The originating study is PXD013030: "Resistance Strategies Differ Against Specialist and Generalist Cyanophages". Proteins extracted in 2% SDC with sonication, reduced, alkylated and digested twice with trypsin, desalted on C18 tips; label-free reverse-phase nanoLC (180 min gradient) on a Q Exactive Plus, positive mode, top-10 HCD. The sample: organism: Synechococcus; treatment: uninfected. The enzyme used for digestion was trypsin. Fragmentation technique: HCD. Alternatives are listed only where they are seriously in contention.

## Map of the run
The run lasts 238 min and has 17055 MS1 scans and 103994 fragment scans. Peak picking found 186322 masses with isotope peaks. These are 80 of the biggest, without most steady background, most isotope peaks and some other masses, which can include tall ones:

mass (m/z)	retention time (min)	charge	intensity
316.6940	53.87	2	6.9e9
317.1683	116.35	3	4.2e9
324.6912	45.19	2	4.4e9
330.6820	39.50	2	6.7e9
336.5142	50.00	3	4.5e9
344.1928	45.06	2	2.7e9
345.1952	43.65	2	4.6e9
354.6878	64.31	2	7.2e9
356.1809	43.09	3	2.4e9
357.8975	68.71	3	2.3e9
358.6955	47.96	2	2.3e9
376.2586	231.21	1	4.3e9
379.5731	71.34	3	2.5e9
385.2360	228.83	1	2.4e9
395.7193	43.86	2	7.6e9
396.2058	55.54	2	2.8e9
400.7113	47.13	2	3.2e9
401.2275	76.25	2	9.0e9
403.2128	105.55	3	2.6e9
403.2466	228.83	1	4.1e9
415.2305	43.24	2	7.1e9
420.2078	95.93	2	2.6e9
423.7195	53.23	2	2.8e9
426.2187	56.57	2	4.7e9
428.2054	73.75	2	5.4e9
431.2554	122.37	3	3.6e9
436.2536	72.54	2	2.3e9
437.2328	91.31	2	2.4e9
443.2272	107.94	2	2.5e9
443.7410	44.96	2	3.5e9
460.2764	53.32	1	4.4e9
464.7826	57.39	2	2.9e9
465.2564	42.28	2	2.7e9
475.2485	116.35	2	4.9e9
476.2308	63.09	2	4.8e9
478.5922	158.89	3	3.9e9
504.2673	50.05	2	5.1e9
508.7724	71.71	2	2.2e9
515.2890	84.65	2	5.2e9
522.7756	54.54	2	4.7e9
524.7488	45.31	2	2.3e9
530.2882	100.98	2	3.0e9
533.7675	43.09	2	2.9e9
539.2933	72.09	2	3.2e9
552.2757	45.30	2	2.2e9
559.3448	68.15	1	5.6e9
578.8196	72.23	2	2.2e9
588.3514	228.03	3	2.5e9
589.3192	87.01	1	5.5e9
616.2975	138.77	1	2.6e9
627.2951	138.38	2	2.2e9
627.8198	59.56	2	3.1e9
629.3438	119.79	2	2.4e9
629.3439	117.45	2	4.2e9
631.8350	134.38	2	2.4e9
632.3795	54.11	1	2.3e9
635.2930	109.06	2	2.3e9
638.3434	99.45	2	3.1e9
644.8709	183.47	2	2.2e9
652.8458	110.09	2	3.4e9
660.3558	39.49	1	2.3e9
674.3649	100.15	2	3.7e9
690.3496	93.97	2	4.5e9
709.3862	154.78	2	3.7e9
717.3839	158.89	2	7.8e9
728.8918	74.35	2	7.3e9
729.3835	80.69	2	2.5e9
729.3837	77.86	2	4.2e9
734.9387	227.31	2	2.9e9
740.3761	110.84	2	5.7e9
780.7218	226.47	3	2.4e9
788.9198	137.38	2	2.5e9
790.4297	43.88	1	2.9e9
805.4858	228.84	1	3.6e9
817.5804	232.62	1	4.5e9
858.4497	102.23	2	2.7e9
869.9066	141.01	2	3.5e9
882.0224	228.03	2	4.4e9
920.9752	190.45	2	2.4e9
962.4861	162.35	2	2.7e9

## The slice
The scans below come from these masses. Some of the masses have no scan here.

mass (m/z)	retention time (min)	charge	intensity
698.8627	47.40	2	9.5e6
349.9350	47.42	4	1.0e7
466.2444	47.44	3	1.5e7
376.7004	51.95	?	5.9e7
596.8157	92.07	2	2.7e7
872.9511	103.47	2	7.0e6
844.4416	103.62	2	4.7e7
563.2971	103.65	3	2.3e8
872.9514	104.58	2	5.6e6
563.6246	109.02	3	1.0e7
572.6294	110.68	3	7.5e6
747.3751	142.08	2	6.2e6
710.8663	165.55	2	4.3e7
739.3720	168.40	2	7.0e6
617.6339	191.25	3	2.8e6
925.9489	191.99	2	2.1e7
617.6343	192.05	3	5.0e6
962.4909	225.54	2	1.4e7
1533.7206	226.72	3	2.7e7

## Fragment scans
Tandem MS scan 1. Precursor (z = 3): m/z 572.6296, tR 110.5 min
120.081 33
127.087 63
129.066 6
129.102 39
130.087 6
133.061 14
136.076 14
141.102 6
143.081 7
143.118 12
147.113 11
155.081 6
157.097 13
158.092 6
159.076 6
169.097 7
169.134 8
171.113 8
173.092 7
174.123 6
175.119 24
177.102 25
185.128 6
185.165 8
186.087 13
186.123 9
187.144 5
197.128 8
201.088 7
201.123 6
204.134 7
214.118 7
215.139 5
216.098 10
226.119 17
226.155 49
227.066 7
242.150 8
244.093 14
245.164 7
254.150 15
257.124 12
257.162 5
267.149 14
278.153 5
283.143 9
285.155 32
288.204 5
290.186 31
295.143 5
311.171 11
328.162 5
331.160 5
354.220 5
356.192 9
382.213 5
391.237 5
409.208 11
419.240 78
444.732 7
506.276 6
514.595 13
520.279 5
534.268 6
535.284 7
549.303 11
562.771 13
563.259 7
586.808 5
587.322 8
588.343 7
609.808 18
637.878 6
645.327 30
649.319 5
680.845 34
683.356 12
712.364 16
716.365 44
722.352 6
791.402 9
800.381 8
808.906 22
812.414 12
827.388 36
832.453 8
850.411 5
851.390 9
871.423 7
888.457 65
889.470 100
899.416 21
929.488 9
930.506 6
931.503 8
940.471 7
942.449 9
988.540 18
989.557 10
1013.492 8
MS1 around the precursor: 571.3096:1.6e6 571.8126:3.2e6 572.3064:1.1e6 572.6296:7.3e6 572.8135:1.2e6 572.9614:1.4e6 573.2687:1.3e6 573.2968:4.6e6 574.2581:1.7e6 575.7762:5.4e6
Annotation: 175.119 y1; 419.240 y3; 534.268 y4; 791.402 y7; 888.457 y8; 444.732 y8²⁺; 609.808 y11²⁺; 645.327 y12²⁺; 680.845 y13²⁺; 716.365 y14²⁺; 808.906 y16²⁺; 157.097 b2; 285.155 b3; 356.192 b4; 649.319 b14²⁺; 158.092 y1-NH3; 871.423 y8-NH3; 129.102 a2; 257.162 a3; 214.118 AAA internal; 257.124 GQA internal; 328.162 GQAA internal; 331.160 SS(fo)K internal; 120.081 imm(F)
Assignment: VGQAAASS(fo)KPGSIDPFR
Probability: 45%
Alternatives: VGQAAAS(fo)SKPGSIDPFR [45%]
The fragments leave the site open.

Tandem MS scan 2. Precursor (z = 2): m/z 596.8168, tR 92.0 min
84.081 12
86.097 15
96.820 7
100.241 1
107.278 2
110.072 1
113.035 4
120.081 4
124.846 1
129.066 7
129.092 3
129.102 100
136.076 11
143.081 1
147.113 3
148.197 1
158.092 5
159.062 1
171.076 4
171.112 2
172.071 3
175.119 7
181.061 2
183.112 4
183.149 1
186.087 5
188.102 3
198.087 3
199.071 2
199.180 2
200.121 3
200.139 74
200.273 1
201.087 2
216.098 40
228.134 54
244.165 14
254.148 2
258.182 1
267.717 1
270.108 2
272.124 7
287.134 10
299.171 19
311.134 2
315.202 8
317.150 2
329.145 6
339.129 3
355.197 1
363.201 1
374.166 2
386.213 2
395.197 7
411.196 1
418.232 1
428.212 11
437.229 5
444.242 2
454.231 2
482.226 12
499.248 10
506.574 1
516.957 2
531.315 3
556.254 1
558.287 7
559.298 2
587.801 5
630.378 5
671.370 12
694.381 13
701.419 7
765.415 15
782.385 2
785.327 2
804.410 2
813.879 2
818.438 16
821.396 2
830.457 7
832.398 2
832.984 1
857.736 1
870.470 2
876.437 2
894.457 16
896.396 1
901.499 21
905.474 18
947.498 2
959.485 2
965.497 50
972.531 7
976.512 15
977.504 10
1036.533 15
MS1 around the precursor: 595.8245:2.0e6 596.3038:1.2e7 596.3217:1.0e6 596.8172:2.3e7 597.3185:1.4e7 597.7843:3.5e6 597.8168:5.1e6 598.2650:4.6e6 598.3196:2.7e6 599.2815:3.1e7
Annotation: 147.113 y1; 395.197 y3; 482.226 y4; 694.381 y6; 765.415 y7; 894.457 y8; 965.497 y9; 1036.533 y10; 228.134 b2; 299.171 b3; 428.212 b4; 499.248 b5; 418.232 y4-CH4SO; 531.315 y5-CH4SO; 630.378 y6-CH4SO; 701.419 y7-CH4SO; 830.457 y8-CH4SO; 876.437 y8-H2O; 901.499 y9-CH4SO; 972.531 y10-CH4SO; 129.102 a1; 200.139 a2; 143.081 AA internal; 171.112 AV internal; 201.087 AE internal; 272.124 AAE internal; 84.081 imm(K-NH3); 86.097 imm(L/I)
Assignment: (cam)-VAAEAVLSM(ox)TK
Probability: 85%

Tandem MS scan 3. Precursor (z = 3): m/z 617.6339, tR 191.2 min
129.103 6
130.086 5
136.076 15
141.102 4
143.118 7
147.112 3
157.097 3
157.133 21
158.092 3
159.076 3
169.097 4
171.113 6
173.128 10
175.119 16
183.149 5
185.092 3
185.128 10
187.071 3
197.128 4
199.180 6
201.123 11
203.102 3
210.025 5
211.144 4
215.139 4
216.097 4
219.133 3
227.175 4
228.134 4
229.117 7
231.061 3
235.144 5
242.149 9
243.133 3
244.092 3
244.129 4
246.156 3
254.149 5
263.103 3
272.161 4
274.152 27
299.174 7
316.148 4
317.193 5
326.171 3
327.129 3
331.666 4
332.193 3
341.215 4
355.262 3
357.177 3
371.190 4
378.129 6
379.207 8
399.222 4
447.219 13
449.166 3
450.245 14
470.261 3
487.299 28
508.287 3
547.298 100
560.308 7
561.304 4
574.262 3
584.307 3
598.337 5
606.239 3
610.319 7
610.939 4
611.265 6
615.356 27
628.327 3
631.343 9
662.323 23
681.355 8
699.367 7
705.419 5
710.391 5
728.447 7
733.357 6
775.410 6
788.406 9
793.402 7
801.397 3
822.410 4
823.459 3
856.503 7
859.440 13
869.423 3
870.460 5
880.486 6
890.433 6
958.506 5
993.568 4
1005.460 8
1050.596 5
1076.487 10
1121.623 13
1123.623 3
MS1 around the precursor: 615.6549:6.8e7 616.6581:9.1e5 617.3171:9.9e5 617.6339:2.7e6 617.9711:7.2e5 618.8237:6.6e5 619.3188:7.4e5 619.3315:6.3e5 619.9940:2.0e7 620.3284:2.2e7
Annotation: 175.119 y1; 379.207 y3; 450.245 y4; 547.298 y5; 274.152 y5²⁺; 662.323 y6; 331.666 y6²⁺; 775.410 y7; 890.433 y8; 1005.460 y9; 157.097 b2; 399.222 b4; 470.261 b5; 628.327 b7; 699.367 b8; 1076.487 b11; 158.092 y1-NH3; 610.319 b7-H2O; 681.355 b8-H2O; 129.103 a2; 326.171 LDP internal; 371.190 GIEA internal; 378.129 FDD internal; 449.166 AFDD internal
Assignment: VGIEAGTAFDDLDPAGFR
Probability: 99%

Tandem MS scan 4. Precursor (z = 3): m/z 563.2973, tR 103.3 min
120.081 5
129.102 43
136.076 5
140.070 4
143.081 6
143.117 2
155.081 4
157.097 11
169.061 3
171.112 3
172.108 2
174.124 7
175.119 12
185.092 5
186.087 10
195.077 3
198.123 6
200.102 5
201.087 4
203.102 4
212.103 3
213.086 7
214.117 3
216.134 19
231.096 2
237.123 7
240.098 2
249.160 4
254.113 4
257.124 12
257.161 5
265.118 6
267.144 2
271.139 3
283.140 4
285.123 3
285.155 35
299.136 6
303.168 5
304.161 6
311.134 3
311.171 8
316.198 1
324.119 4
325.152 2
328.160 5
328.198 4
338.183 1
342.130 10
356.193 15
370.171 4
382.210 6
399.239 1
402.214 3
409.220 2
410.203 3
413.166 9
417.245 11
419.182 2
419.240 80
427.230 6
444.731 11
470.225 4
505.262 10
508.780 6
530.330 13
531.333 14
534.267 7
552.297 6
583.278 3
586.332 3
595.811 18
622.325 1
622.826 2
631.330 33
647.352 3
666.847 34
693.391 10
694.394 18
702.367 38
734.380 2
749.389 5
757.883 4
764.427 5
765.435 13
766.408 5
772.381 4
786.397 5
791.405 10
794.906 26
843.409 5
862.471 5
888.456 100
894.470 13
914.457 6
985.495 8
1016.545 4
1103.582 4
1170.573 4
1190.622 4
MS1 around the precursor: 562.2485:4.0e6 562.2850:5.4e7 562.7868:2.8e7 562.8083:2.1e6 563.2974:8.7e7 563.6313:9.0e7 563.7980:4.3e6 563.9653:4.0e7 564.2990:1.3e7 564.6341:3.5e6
Annotation: 175.119 y1; 419.240 y3; 534.267 y4; 647.352 y5; 734.380 y6; 791.405 y7; 888.456 y8; 444.731 y8²⁺; 1016.545 y9; 508.780 y9²⁺; 1103.582 y10; 552.297 y10²⁺; 1190.622 y11; 595.811 y11²⁺; 631.330 y12²⁺; 666.847 y13²⁺; 702.367 y14²⁺; 794.906 y16²⁺; 157.097 b2; 285.155 b3; 356.193 b4; 427.230 b5; 402.214 y3-NH3; 622.325 y12-H2O²⁺; 757.883 y15-NH3²⁺; 786.397 y16-NH3²⁺; 267.144 b3-H2O; 338.183 b4-H2O; 409.220 b5-H2O; 410.203 b5-NH3; 129.102 a2; 257.161 a3; 328.198 a4; 143.081 AA internal; 155.081 PG internal; 172.108 QA-CO internal; 185.092 DP-CO internal; 186.087 GQ internal; 198.123 SK-H2O internal; 200.102 QA internal; 213.086 DP internal; 214.117 AAA internal; 216.134 SK internal; 257.124 GQA internal; 271.139 QAA internal; 303.168 SSK internal; 328.160 GQAA internal; 470.225 PGSID internal; 120.081 imm(F); 622.826 y12-H2O²⁺ iso1
Assignment: VGQAAASSKPGSIDPFR
Probability: 99%
Probably co-isolated: ETEAYILER (2+, m/z 562.28): 231.096 b2; 304.161 y2; 417.245 y3; 530.330 y4; 693.391 y5; 764.427 y6

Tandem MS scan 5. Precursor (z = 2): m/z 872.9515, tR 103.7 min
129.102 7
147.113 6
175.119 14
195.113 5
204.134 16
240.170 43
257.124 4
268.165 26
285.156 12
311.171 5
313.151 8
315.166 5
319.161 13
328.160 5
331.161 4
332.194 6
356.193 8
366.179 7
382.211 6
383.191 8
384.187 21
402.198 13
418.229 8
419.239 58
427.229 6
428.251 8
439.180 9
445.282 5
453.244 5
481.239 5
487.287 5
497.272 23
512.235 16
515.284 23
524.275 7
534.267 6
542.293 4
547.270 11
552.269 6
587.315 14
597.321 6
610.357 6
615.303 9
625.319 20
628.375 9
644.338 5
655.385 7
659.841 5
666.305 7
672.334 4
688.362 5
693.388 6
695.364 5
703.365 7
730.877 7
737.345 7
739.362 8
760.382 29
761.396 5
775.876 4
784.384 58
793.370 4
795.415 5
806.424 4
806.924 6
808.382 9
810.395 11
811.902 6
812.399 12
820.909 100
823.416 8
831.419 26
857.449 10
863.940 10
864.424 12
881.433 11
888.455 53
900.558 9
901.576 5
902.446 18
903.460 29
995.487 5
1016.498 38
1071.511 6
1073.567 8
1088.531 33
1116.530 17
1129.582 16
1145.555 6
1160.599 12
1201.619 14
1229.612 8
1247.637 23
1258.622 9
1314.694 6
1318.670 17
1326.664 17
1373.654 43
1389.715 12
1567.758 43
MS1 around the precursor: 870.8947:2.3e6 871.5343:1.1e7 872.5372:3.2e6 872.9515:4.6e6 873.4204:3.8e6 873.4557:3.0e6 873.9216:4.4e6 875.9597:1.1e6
Against scan 4, this peptide measures about 57.02 Da heavier. Shared peaks include that scan's b3, b4, b5, y1, y3, y4 and y8. Moved by the same mass, divided by the ion's charge: scan 4's y9 to 1073.567, y10 to 1160.599, y11 to 1247.637, y12²⁺ to 659.841, y13²⁺ to 695.364.
Annotation: 175.119 y1; 419.239 y3; 534.267 y4; 888.455 y8; 1073.567 y9; 1160.599 y10; 1247.637 y11; 1318.670 y12; 659.841 y12²⁺; 1389.715 y13; 695.364 y13²⁺; 730.877 y14²⁺; 823.416 y16²⁺; 285.156 b3; 356.193 b4; 427.229 b5; 672.334 b8; 857.449 b9; 1326.664 b14; 481.239 b6-NH3; 597.321 b13-H2O²⁺; 129.102 a2; 644.338 a8; 863.940 precursor-H2O²⁺; 257.124 GQA internal; 328.160 GQAA internal
Assignment: VGQAAASSK(cam)PGSIDPFR
Probability: 90%

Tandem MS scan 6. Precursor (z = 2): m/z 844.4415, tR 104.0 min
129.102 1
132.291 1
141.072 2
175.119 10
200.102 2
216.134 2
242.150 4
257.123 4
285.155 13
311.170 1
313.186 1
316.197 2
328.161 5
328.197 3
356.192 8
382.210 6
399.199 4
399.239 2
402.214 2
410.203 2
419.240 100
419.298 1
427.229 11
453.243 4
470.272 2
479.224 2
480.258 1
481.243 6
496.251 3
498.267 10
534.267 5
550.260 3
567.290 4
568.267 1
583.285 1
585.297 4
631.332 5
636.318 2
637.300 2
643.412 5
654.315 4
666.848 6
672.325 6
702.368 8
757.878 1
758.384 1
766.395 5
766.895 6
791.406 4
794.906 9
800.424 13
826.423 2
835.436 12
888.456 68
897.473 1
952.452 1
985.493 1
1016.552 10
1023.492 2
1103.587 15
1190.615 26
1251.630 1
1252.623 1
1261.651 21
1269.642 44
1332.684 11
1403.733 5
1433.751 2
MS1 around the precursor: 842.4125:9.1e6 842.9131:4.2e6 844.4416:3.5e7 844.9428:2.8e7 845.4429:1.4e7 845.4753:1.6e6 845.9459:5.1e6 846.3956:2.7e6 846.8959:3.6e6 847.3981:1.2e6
Same neutral mass as scan 4, at another charge. Shared peaks include scan 4's y8, y9, y10, y11, y12²⁺, y13²⁺, y14²⁺ and y16²⁺.
Annotation: 175.119 y1; 419.240 y3; 534.267 y4; 791.406 y7; 888.456 y8; 1016.552 y9; 1103.587 y10; 1190.615 y11; 1261.651 y12; 631.332 y12²⁺; 1332.684 y13; 666.848 y13²⁺; 1403.733 y14; 702.368 y14²⁺; 766.395 y15²⁺; 794.906 y16²⁺; 285.155 b3; 356.192 b4; 427.229 b5; 498.267 b6; 585.297 b7; 672.325 b8; 800.424 b9; 897.473 b10; 1269.642 b14; 402.214 y3-NH3; 757.878 y15-NH3²⁺; 410.203 b5-NH3; 480.258 b6-H2O; 481.243 b6-NH3; 567.290 b7-H2O; 568.267 b7-NH3; 654.315 b8-H2O; 1251.630 b14-H2O; 1252.623 b14-NH3; 129.102 a2; 328.197 a4; 470.272 a6; 835.436 precursor-H2O²⁺; 200.102 QA internal; 216.134 SK internal; 257.123 GQA internal; 313.186 SKP internal; 328.161 GQAA internal; 758.384 y15-NH3²⁺ iso1; 766.895 y15²⁺ iso1
Assignment: VGQAAASSKPGSIDPFR
Probability: 99%

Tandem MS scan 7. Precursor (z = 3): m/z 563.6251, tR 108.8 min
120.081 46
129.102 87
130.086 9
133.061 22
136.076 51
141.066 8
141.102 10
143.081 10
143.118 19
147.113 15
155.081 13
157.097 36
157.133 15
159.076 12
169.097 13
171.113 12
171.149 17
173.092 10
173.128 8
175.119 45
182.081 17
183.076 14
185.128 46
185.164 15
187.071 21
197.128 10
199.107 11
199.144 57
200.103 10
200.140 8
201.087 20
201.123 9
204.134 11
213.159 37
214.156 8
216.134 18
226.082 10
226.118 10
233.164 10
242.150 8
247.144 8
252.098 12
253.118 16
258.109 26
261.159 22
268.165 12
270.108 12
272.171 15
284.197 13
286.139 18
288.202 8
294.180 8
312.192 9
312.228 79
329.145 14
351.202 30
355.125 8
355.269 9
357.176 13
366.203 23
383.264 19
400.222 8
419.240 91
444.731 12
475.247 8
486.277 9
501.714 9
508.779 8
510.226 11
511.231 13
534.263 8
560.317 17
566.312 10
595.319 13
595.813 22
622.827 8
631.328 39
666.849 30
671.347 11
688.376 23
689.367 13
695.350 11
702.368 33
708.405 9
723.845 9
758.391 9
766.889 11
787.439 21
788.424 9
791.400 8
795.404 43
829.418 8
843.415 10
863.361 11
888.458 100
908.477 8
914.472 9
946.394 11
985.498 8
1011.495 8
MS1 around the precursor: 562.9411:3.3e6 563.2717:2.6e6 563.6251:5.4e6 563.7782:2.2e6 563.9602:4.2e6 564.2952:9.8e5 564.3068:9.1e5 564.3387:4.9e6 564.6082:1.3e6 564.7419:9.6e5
Against scan 4, the neutral mass is about 0.98 Da heavier. The peaks in common include scan 4's y7, y8, y8²⁺, y9²⁺, y11²⁺, y12²⁺, y13²⁺ and y14²⁺. Shifted by that mass, divided by the ion's charge: that scan's b3 to 286.139, b4 to 357.176, y16²⁺ to 795.404.
Annotation: 175.119 y1; 419.240 y3; 534.263 y4; 791.400 y7; 888.458 y8; 444.731 y8²⁺; 508.779 y9²⁺; 595.813 y11²⁺; 631.328 y12²⁺; 666.849 y13²⁺; 702.368 y14²⁺; 766.889 y15²⁺; 795.404 y16²⁺; 157.097 b2; 286.139 b3; 357.176 b4; 129.102 a2; 258.109 GQ(deam)A internal; 329.145 GQ(deam)AA internal; 120.081 imm(F)
Assignment: VGQ(deam)AAASSKPGSIDPFR
Probability: 99%

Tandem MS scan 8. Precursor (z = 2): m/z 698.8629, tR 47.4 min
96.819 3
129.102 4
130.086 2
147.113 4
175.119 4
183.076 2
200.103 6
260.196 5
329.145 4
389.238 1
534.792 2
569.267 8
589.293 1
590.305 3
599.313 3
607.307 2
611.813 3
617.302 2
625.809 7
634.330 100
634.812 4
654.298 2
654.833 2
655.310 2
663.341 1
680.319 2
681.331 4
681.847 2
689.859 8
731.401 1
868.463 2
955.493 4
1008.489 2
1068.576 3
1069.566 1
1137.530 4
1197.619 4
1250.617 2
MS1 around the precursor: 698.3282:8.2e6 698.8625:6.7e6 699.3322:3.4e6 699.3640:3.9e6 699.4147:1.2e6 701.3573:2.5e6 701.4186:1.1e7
Annotation: 147.113 y1; 260.196 y2; 389.238 y3; 731.401 y6; 868.463 y7; 955.493 y8; 1068.576 y9; 534.792 y9²⁺; 1197.619 y10; 599.313 y10²⁺; 663.341 y11²⁺; 200.103 b2; 329.145 b3; 1008.489 b9; 1137.530 b10; 569.267 b10²⁺; 1250.617 b11; 625.809 b11²⁺; 129.102 y1-H2O; 130.086 y1-NH3; 590.305 y10-H2O²⁺; 654.833 y11-NH3²⁺; 183.076 b2-NH3; 689.859 precursor-H2O²⁺
Assignment: AQELSHRGEELK
Probability: 99%

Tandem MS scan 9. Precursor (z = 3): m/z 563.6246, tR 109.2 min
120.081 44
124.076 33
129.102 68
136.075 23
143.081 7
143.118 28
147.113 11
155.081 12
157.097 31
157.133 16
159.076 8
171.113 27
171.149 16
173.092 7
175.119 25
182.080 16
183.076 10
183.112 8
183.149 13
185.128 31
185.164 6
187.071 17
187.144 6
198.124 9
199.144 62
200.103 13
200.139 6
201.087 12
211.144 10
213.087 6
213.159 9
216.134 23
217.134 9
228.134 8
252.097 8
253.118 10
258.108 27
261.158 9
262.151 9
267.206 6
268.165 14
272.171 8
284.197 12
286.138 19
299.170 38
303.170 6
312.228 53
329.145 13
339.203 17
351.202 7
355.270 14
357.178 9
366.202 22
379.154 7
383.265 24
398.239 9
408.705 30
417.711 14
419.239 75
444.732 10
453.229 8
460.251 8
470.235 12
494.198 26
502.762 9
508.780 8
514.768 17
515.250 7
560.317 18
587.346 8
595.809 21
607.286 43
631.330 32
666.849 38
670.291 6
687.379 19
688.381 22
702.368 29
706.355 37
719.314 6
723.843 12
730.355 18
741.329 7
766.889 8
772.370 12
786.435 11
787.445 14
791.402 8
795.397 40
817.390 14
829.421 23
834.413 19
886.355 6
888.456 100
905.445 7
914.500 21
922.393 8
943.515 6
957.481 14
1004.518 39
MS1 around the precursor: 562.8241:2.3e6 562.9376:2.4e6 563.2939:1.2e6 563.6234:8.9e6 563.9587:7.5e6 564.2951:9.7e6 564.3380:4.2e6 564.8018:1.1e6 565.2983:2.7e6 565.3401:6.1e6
The same precursor as scan 7 and at about the same time. Recurring here: that scan's y8²⁺, y9²⁺, y11²⁺, y12²⁺, y13²⁺, y14²⁺, y15²⁺ and y16²⁺.
Annotation: 175.119 y1; 419.239 y3; 791.402 y7; 888.456 y8; 444.732 y8²⁺; 508.780 y9²⁺; 595.809 y11²⁺; 631.330 y12²⁺; 666.849 y13²⁺; 702.368 y14²⁺; 766.889 y15²⁺; 795.397 y16²⁺; 157.097 b2; 286.138 b3; 357.178 b4; 129.102 a2; 258.108 GQ(deam)A internal; 329.145 GQ(deam)AA internal; 120.081 imm(F)
Assignment: VGQ(deam)AAASSKPGSIDPFR
Probability: 99%

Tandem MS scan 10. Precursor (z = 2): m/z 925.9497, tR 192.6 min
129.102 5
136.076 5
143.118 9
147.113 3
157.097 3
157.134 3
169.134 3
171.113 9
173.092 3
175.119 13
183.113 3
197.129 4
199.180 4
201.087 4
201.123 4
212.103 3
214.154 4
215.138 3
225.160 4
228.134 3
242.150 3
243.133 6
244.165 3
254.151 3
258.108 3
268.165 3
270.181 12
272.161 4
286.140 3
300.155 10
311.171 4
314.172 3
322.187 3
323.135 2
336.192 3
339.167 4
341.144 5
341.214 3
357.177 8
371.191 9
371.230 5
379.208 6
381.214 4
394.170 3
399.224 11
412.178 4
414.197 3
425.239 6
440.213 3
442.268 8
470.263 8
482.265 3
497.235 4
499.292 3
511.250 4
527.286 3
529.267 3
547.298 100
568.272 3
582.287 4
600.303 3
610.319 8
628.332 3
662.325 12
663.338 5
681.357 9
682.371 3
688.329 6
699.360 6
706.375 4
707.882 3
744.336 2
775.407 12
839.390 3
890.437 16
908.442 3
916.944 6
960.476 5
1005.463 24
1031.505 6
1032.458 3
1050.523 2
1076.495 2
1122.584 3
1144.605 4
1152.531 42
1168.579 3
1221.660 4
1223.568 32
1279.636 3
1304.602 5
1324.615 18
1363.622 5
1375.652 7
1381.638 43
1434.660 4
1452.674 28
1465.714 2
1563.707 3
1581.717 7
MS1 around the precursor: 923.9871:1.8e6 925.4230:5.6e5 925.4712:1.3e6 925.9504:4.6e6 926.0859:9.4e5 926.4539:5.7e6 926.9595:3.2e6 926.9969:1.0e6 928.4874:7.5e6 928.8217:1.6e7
The same neutral mass as scan 3, at another charge. Shared peaks include that scan's b11, y1, y3, y5, y6, y7, y8 and y9.
Annotation: 175.119 y1; 322.187 y2; 379.208 y3; 547.298 y5; 662.325 y6; 775.407 y7; 890.437 y8; 1005.463 y9; 1152.531 y10; 1223.568 y11; 1324.615 y12; 1381.638 y13; 1452.674 y14; 1581.717 y15; 157.097 b2; 270.181 b3; 399.224 b4; 470.263 b5; 527.286 b6; 628.332 b7; 699.360 b8; 1076.495 b11; 1304.602 b13; 1363.622 y13-H2O; 1434.660 y14-H2O; 1563.707 y15-H2O; 839.390 y16-NH3²⁺; 381.214 b4-H2O; 610.319 b7-H2O; 681.357 b8-H2O; 129.102 a2; 371.230 a4; 442.268 a5; 916.944 precursor-H2O²⁺; 143.118 GI-CO internal; 171.113 GI internal; 173.092 TA internal; 201.087 EA internal; 215.138 IE-CO internal; 243.133 IE internal; 258.108 EAG internal; 300.155 GIE internal; 314.172 IEA internal; 341.144 DPAG internal; 371.191 GIEA internal
Assignment: VGIEAGTAFDDLDPAGFR
Probability: 99%

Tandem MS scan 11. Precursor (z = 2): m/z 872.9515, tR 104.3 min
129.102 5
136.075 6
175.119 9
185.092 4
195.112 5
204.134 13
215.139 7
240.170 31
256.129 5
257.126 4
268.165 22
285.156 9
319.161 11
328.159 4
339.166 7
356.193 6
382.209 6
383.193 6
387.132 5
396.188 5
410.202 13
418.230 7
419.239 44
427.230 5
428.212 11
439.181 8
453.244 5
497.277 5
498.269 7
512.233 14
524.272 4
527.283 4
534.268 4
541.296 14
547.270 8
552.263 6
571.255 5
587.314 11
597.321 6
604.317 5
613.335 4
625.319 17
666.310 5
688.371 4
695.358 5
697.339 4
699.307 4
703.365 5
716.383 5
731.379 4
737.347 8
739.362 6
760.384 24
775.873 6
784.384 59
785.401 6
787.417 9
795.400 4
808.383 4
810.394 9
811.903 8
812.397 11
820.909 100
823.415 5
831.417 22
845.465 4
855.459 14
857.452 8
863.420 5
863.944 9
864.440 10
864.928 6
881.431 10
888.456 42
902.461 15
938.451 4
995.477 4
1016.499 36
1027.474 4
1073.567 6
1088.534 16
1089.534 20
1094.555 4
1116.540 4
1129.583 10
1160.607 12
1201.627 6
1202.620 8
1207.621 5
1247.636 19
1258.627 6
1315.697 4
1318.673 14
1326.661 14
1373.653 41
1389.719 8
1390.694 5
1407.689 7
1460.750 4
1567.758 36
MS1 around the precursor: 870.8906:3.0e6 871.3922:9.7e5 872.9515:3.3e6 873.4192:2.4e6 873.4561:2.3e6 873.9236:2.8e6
The same precursor as scan 5. Shared peaks include scan 5's y8, y9, y10, y11, y12, y13, y13²⁺ and y16²⁺.
Annotation: 175.119 y1; 419.239 y3; 534.268 y4; 888.456 y8; 1073.567 y9; 1160.607 y10; 1247.636 y11; 1318.673 y12; 1389.719 y13; 695.358 y13²⁺; 1460.750 y14; 823.415 y16²⁺; 285.156 b3; 356.193 b4; 427.230 b5; 498.269 b6; 857.452 b9; 1326.661 b14; 339.166 b4-NH3; 410.202 b5-NH3; 597.321 b13-H2O²⁺; 129.102 a2; 863.944 precursor-H2O²⁺; 864.440 precursor-NH3²⁺; 257.126 GQA internal; 328.159 GQAA internal
Assignment: VGQAAASSK(cam)PGSIDPFR
Probability: 90%

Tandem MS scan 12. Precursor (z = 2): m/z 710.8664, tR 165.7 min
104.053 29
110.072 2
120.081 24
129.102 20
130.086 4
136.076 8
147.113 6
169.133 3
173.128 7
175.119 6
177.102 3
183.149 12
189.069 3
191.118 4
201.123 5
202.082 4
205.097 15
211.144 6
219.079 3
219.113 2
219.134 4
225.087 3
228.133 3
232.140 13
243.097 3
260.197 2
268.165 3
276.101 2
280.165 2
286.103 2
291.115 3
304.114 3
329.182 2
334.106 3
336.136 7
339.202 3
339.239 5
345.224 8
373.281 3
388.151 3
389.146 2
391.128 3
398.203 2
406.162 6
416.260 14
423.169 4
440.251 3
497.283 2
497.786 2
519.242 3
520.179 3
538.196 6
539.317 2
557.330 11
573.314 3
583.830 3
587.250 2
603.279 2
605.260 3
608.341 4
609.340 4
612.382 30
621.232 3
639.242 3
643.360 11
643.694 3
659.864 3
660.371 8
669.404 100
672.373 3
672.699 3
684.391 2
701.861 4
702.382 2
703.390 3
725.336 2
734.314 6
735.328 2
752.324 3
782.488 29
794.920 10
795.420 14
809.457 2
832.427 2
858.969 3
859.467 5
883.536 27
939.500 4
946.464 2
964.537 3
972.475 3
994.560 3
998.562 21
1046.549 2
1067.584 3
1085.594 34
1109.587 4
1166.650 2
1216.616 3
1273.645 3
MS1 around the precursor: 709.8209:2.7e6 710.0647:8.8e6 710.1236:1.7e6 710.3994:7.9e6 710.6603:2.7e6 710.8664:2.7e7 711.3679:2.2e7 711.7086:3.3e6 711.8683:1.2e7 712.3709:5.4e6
Annotation: 175.119 y1; 232.140 y2; 345.224 y3; 416.260 y4; 612.382 y6; 669.404 y7; 782.488 y8; 883.536 y9; 998.562 y10; 1085.594 y11; 1273.645 y13; 205.097 b2; 336.136 b3; 423.169 b4; 538.196 b5; 639.242 b6; 752.324 b7; 1067.584 y11-H2O; 621.232 b6-H2O; 734.314 b7-H2O; 177.102 a2; 701.861 precursor-H2O²⁺; 189.069 GM internal; 219.079 MS internal; 268.165 LGP internal; 276.101 GMS internal; 286.103 SDT-H2O internal; 304.114 SDT internal; 334.106 MSD internal; 391.128 GMSD internal; 104.053 imm(M); 120.081 imm(F)
Assignment: FGMSDTLGPVALGR
Probability: 99%

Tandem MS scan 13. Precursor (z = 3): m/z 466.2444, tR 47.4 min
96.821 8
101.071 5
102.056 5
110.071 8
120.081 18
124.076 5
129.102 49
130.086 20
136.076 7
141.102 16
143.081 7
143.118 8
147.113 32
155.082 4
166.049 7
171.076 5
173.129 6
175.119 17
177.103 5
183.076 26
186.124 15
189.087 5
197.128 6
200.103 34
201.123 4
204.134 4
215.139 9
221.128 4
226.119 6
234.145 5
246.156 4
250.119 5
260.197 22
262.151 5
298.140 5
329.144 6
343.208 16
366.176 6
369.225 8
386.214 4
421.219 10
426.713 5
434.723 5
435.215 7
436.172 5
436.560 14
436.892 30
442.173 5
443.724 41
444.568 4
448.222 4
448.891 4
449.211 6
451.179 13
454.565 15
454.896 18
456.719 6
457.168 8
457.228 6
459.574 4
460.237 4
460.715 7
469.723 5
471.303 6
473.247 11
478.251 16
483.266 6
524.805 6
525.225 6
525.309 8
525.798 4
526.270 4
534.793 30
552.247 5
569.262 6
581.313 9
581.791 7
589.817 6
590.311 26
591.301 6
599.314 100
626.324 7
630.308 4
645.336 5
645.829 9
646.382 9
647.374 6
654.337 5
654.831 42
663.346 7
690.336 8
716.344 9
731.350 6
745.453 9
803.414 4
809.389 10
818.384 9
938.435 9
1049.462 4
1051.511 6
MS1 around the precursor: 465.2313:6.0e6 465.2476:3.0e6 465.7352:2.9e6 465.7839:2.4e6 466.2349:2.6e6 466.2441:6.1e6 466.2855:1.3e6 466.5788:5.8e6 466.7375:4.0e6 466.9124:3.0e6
The same neutral mass as scan 8, at another charge and at about the same time. Recurring here: scan 8's b2, b3, b10²⁺, y1, y2, y9²⁺, y10²⁺ and y11²⁺.
Annotation: 147.113 y1; 260.197 y2; 478.251 y8²⁺; 534.793 y9²⁺; 599.314 y10²⁺; 663.346 y11²⁺; 200.103 b2; 329.144 b3; 569.262 b10²⁺; 129.102 y1-H2O; 130.086 y1-NH3; 590.311 y10-H2O²⁺; 654.337 y11-H2O²⁺; 654.831 y11-NH3²⁺; 183.076 b2-NH3; 460.237 precursor-H2O³⁺; 101.071 imm(Q); 102.056 imm(E); 110.071 imm(H)
Assignment: AQELSHRGEELK
Probability: 99%

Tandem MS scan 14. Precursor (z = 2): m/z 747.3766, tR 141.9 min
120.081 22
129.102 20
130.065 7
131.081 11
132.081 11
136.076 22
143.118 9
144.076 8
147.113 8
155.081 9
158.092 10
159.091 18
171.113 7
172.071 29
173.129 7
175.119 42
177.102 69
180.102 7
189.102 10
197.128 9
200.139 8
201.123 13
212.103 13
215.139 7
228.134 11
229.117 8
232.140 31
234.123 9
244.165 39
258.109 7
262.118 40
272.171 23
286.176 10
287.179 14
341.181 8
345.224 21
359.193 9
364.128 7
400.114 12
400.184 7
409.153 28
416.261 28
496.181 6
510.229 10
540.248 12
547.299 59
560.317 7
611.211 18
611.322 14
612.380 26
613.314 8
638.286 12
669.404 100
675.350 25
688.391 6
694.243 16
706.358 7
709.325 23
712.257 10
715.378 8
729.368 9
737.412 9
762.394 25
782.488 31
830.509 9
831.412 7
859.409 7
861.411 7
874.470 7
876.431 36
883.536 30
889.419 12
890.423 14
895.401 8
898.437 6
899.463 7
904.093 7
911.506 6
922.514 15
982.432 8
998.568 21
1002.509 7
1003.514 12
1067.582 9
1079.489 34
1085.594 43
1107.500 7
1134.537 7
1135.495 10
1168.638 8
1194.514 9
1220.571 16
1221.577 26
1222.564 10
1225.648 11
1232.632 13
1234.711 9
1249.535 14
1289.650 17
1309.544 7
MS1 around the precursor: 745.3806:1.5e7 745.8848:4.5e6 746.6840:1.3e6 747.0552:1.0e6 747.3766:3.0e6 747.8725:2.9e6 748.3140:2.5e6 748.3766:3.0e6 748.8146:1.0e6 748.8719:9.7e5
Compared with scan 12, the neutral mass is about 73.02 Da heavier. The peaks in common include scan 12's y3, y4, y6, y7, y8, y9, y10 and y11. Moved by the same mass: scan 12's b3 to 409.153, b4 to 496.181, b5 to 611.211, b6 to 712.257.
Annotation: 175.119 y1; 232.140 y2; 345.224 y3; 416.261 y4; 612.380 y6; 669.404 y7; 782.488 y8; 883.536 y9; 998.568 y10; 1085.594 y11; 1232.632 y12; 1289.650 y13; 262.118 b2; 409.153 b3; 496.181 b4; 611.211 b5; 712.257 b6; 158.092 y1-NH3; 1067.582 y11-H2O; 1168.638 y12-CH4SO; 1225.648 y13-CH4SO; 694.243 b6-H2O; 177.102 a1; 234.123 a2; 715.378 precursor-CH4SO²⁺; 143.118 LG-CO internal; 155.081 GP internal; 171.113 LG internal; 197.128 PV internal; 215.139 TL internal; 120.081 imm(F)
Assignment: (cam)-FGM(ox)SDTLGPVALGR
Probability: 90%

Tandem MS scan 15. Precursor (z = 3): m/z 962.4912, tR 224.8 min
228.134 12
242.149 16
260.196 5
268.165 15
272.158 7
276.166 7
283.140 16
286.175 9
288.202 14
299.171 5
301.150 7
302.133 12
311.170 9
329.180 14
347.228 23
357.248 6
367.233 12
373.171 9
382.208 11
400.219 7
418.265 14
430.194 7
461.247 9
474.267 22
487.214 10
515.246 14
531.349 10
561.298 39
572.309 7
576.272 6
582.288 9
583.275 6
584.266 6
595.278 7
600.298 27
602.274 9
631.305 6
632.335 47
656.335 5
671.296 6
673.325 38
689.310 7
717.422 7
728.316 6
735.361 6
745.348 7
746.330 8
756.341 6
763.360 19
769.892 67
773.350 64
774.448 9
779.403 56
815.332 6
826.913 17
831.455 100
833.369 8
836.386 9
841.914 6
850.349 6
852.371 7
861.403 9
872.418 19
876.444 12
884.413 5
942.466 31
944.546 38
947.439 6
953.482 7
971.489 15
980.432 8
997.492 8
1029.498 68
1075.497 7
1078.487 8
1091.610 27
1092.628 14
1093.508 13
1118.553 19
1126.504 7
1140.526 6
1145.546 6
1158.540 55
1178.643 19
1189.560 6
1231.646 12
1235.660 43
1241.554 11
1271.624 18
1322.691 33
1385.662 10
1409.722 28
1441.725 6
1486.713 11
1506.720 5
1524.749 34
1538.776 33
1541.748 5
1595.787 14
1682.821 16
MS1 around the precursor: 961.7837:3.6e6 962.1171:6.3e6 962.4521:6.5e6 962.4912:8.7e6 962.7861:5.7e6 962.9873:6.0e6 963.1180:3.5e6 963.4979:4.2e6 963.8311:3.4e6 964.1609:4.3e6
Annotation: 276.166 y2; 773.350 y7; 872.418 y8; 971.489 y9; 1118.553 y10; 1231.646 y11; 876.444 y25³⁺; 756.341 b8; 884.413 b9; 997.492 b10; 953.482 y9-H2O
Assignment: GAQGLAEEQLSNLGANVLFVVPGNNDTR via the M+2 peak
Probability: 90%

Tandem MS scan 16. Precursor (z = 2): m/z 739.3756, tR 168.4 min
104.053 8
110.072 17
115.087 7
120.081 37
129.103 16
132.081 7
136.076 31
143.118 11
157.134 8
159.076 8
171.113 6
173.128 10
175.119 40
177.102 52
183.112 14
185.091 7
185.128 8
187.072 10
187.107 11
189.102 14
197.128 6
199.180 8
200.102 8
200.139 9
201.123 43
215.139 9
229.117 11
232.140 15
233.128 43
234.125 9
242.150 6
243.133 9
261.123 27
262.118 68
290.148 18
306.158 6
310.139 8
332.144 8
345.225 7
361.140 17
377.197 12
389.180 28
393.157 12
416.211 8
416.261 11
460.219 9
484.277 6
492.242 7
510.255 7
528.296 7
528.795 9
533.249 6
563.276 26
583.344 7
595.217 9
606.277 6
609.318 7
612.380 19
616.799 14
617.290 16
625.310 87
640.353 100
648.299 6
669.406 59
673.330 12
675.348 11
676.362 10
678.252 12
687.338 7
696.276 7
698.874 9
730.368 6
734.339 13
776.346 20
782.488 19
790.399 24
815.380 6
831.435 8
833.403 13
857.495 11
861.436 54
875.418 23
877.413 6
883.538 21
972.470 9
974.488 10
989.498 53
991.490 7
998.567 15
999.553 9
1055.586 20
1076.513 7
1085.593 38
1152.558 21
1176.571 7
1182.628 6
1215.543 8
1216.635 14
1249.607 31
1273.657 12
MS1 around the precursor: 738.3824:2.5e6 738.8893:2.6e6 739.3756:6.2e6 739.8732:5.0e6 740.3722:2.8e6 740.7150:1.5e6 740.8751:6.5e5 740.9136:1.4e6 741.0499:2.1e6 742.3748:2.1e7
Relative to scan 12, the neutral mass is about 57.02 Da heavier. Shared peaks include that scan's y4, y6, y7, y8, y9, y10, y11 and y13. Shifted by that mass: that scan's b2 to 262.118, b3 to 393.157, b5 to 595.217.
Annotation: 175.119 y1; 232.140 y2; 345.225 y3; 416.261 y4; 612.380 y6; 669.406 y7; 782.488 y8; 883.538 y9; 998.567 y10; 1085.593 y11; 1216.635 y12; 1273.657 y13; 262.118 b2; 393.157 b3; 595.217 b5; 678.252 b6-H2O; 177.102 a1; 234.125 a2; 730.368 precursor-H2O²⁺; 242.150 ALG internal; 104.053 imm(M); 120.081 imm(F)
Assignment: (cam)-FGMSDTLGPVALGR
Probability: 85%

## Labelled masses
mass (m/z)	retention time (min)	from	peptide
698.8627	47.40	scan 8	AQELSHRGEELK
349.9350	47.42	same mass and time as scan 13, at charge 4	AQELSHRGEELK
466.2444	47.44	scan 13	AQELSHRGEELK
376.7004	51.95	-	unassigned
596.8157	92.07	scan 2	(cam)-VAAEAVLSM(ox)TK
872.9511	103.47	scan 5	VGQAAASSK(cam)PGSIDPFR
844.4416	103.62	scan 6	VGQAAASSKPGSIDPFR
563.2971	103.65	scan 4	VGQAAASSKPGSIDPFR
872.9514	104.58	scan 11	VGQAAASSK(cam)PGSIDPFR
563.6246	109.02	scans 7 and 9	VGQ(deam)AAASSKPGSIDPFR
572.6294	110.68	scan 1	VGQAAASS(fo)KPGSIDPFR (site uncertain)
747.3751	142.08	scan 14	(cam)-FGM(ox)SDTLGPVALGR
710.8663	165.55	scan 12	FGMSDTLGPVALGR
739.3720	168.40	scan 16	(cam)-FGMSDTLGPVALGR
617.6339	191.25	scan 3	VGIEAGTAFDDLDPAGFR
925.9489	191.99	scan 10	VGIEAGTAFDDLDPAGFR
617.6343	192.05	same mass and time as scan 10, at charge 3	VGIEAGTAFDDLDPAGFR
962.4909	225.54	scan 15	GAQGLAEEQLSNLGANVLFVVPGNNDTR via the M+2 peak
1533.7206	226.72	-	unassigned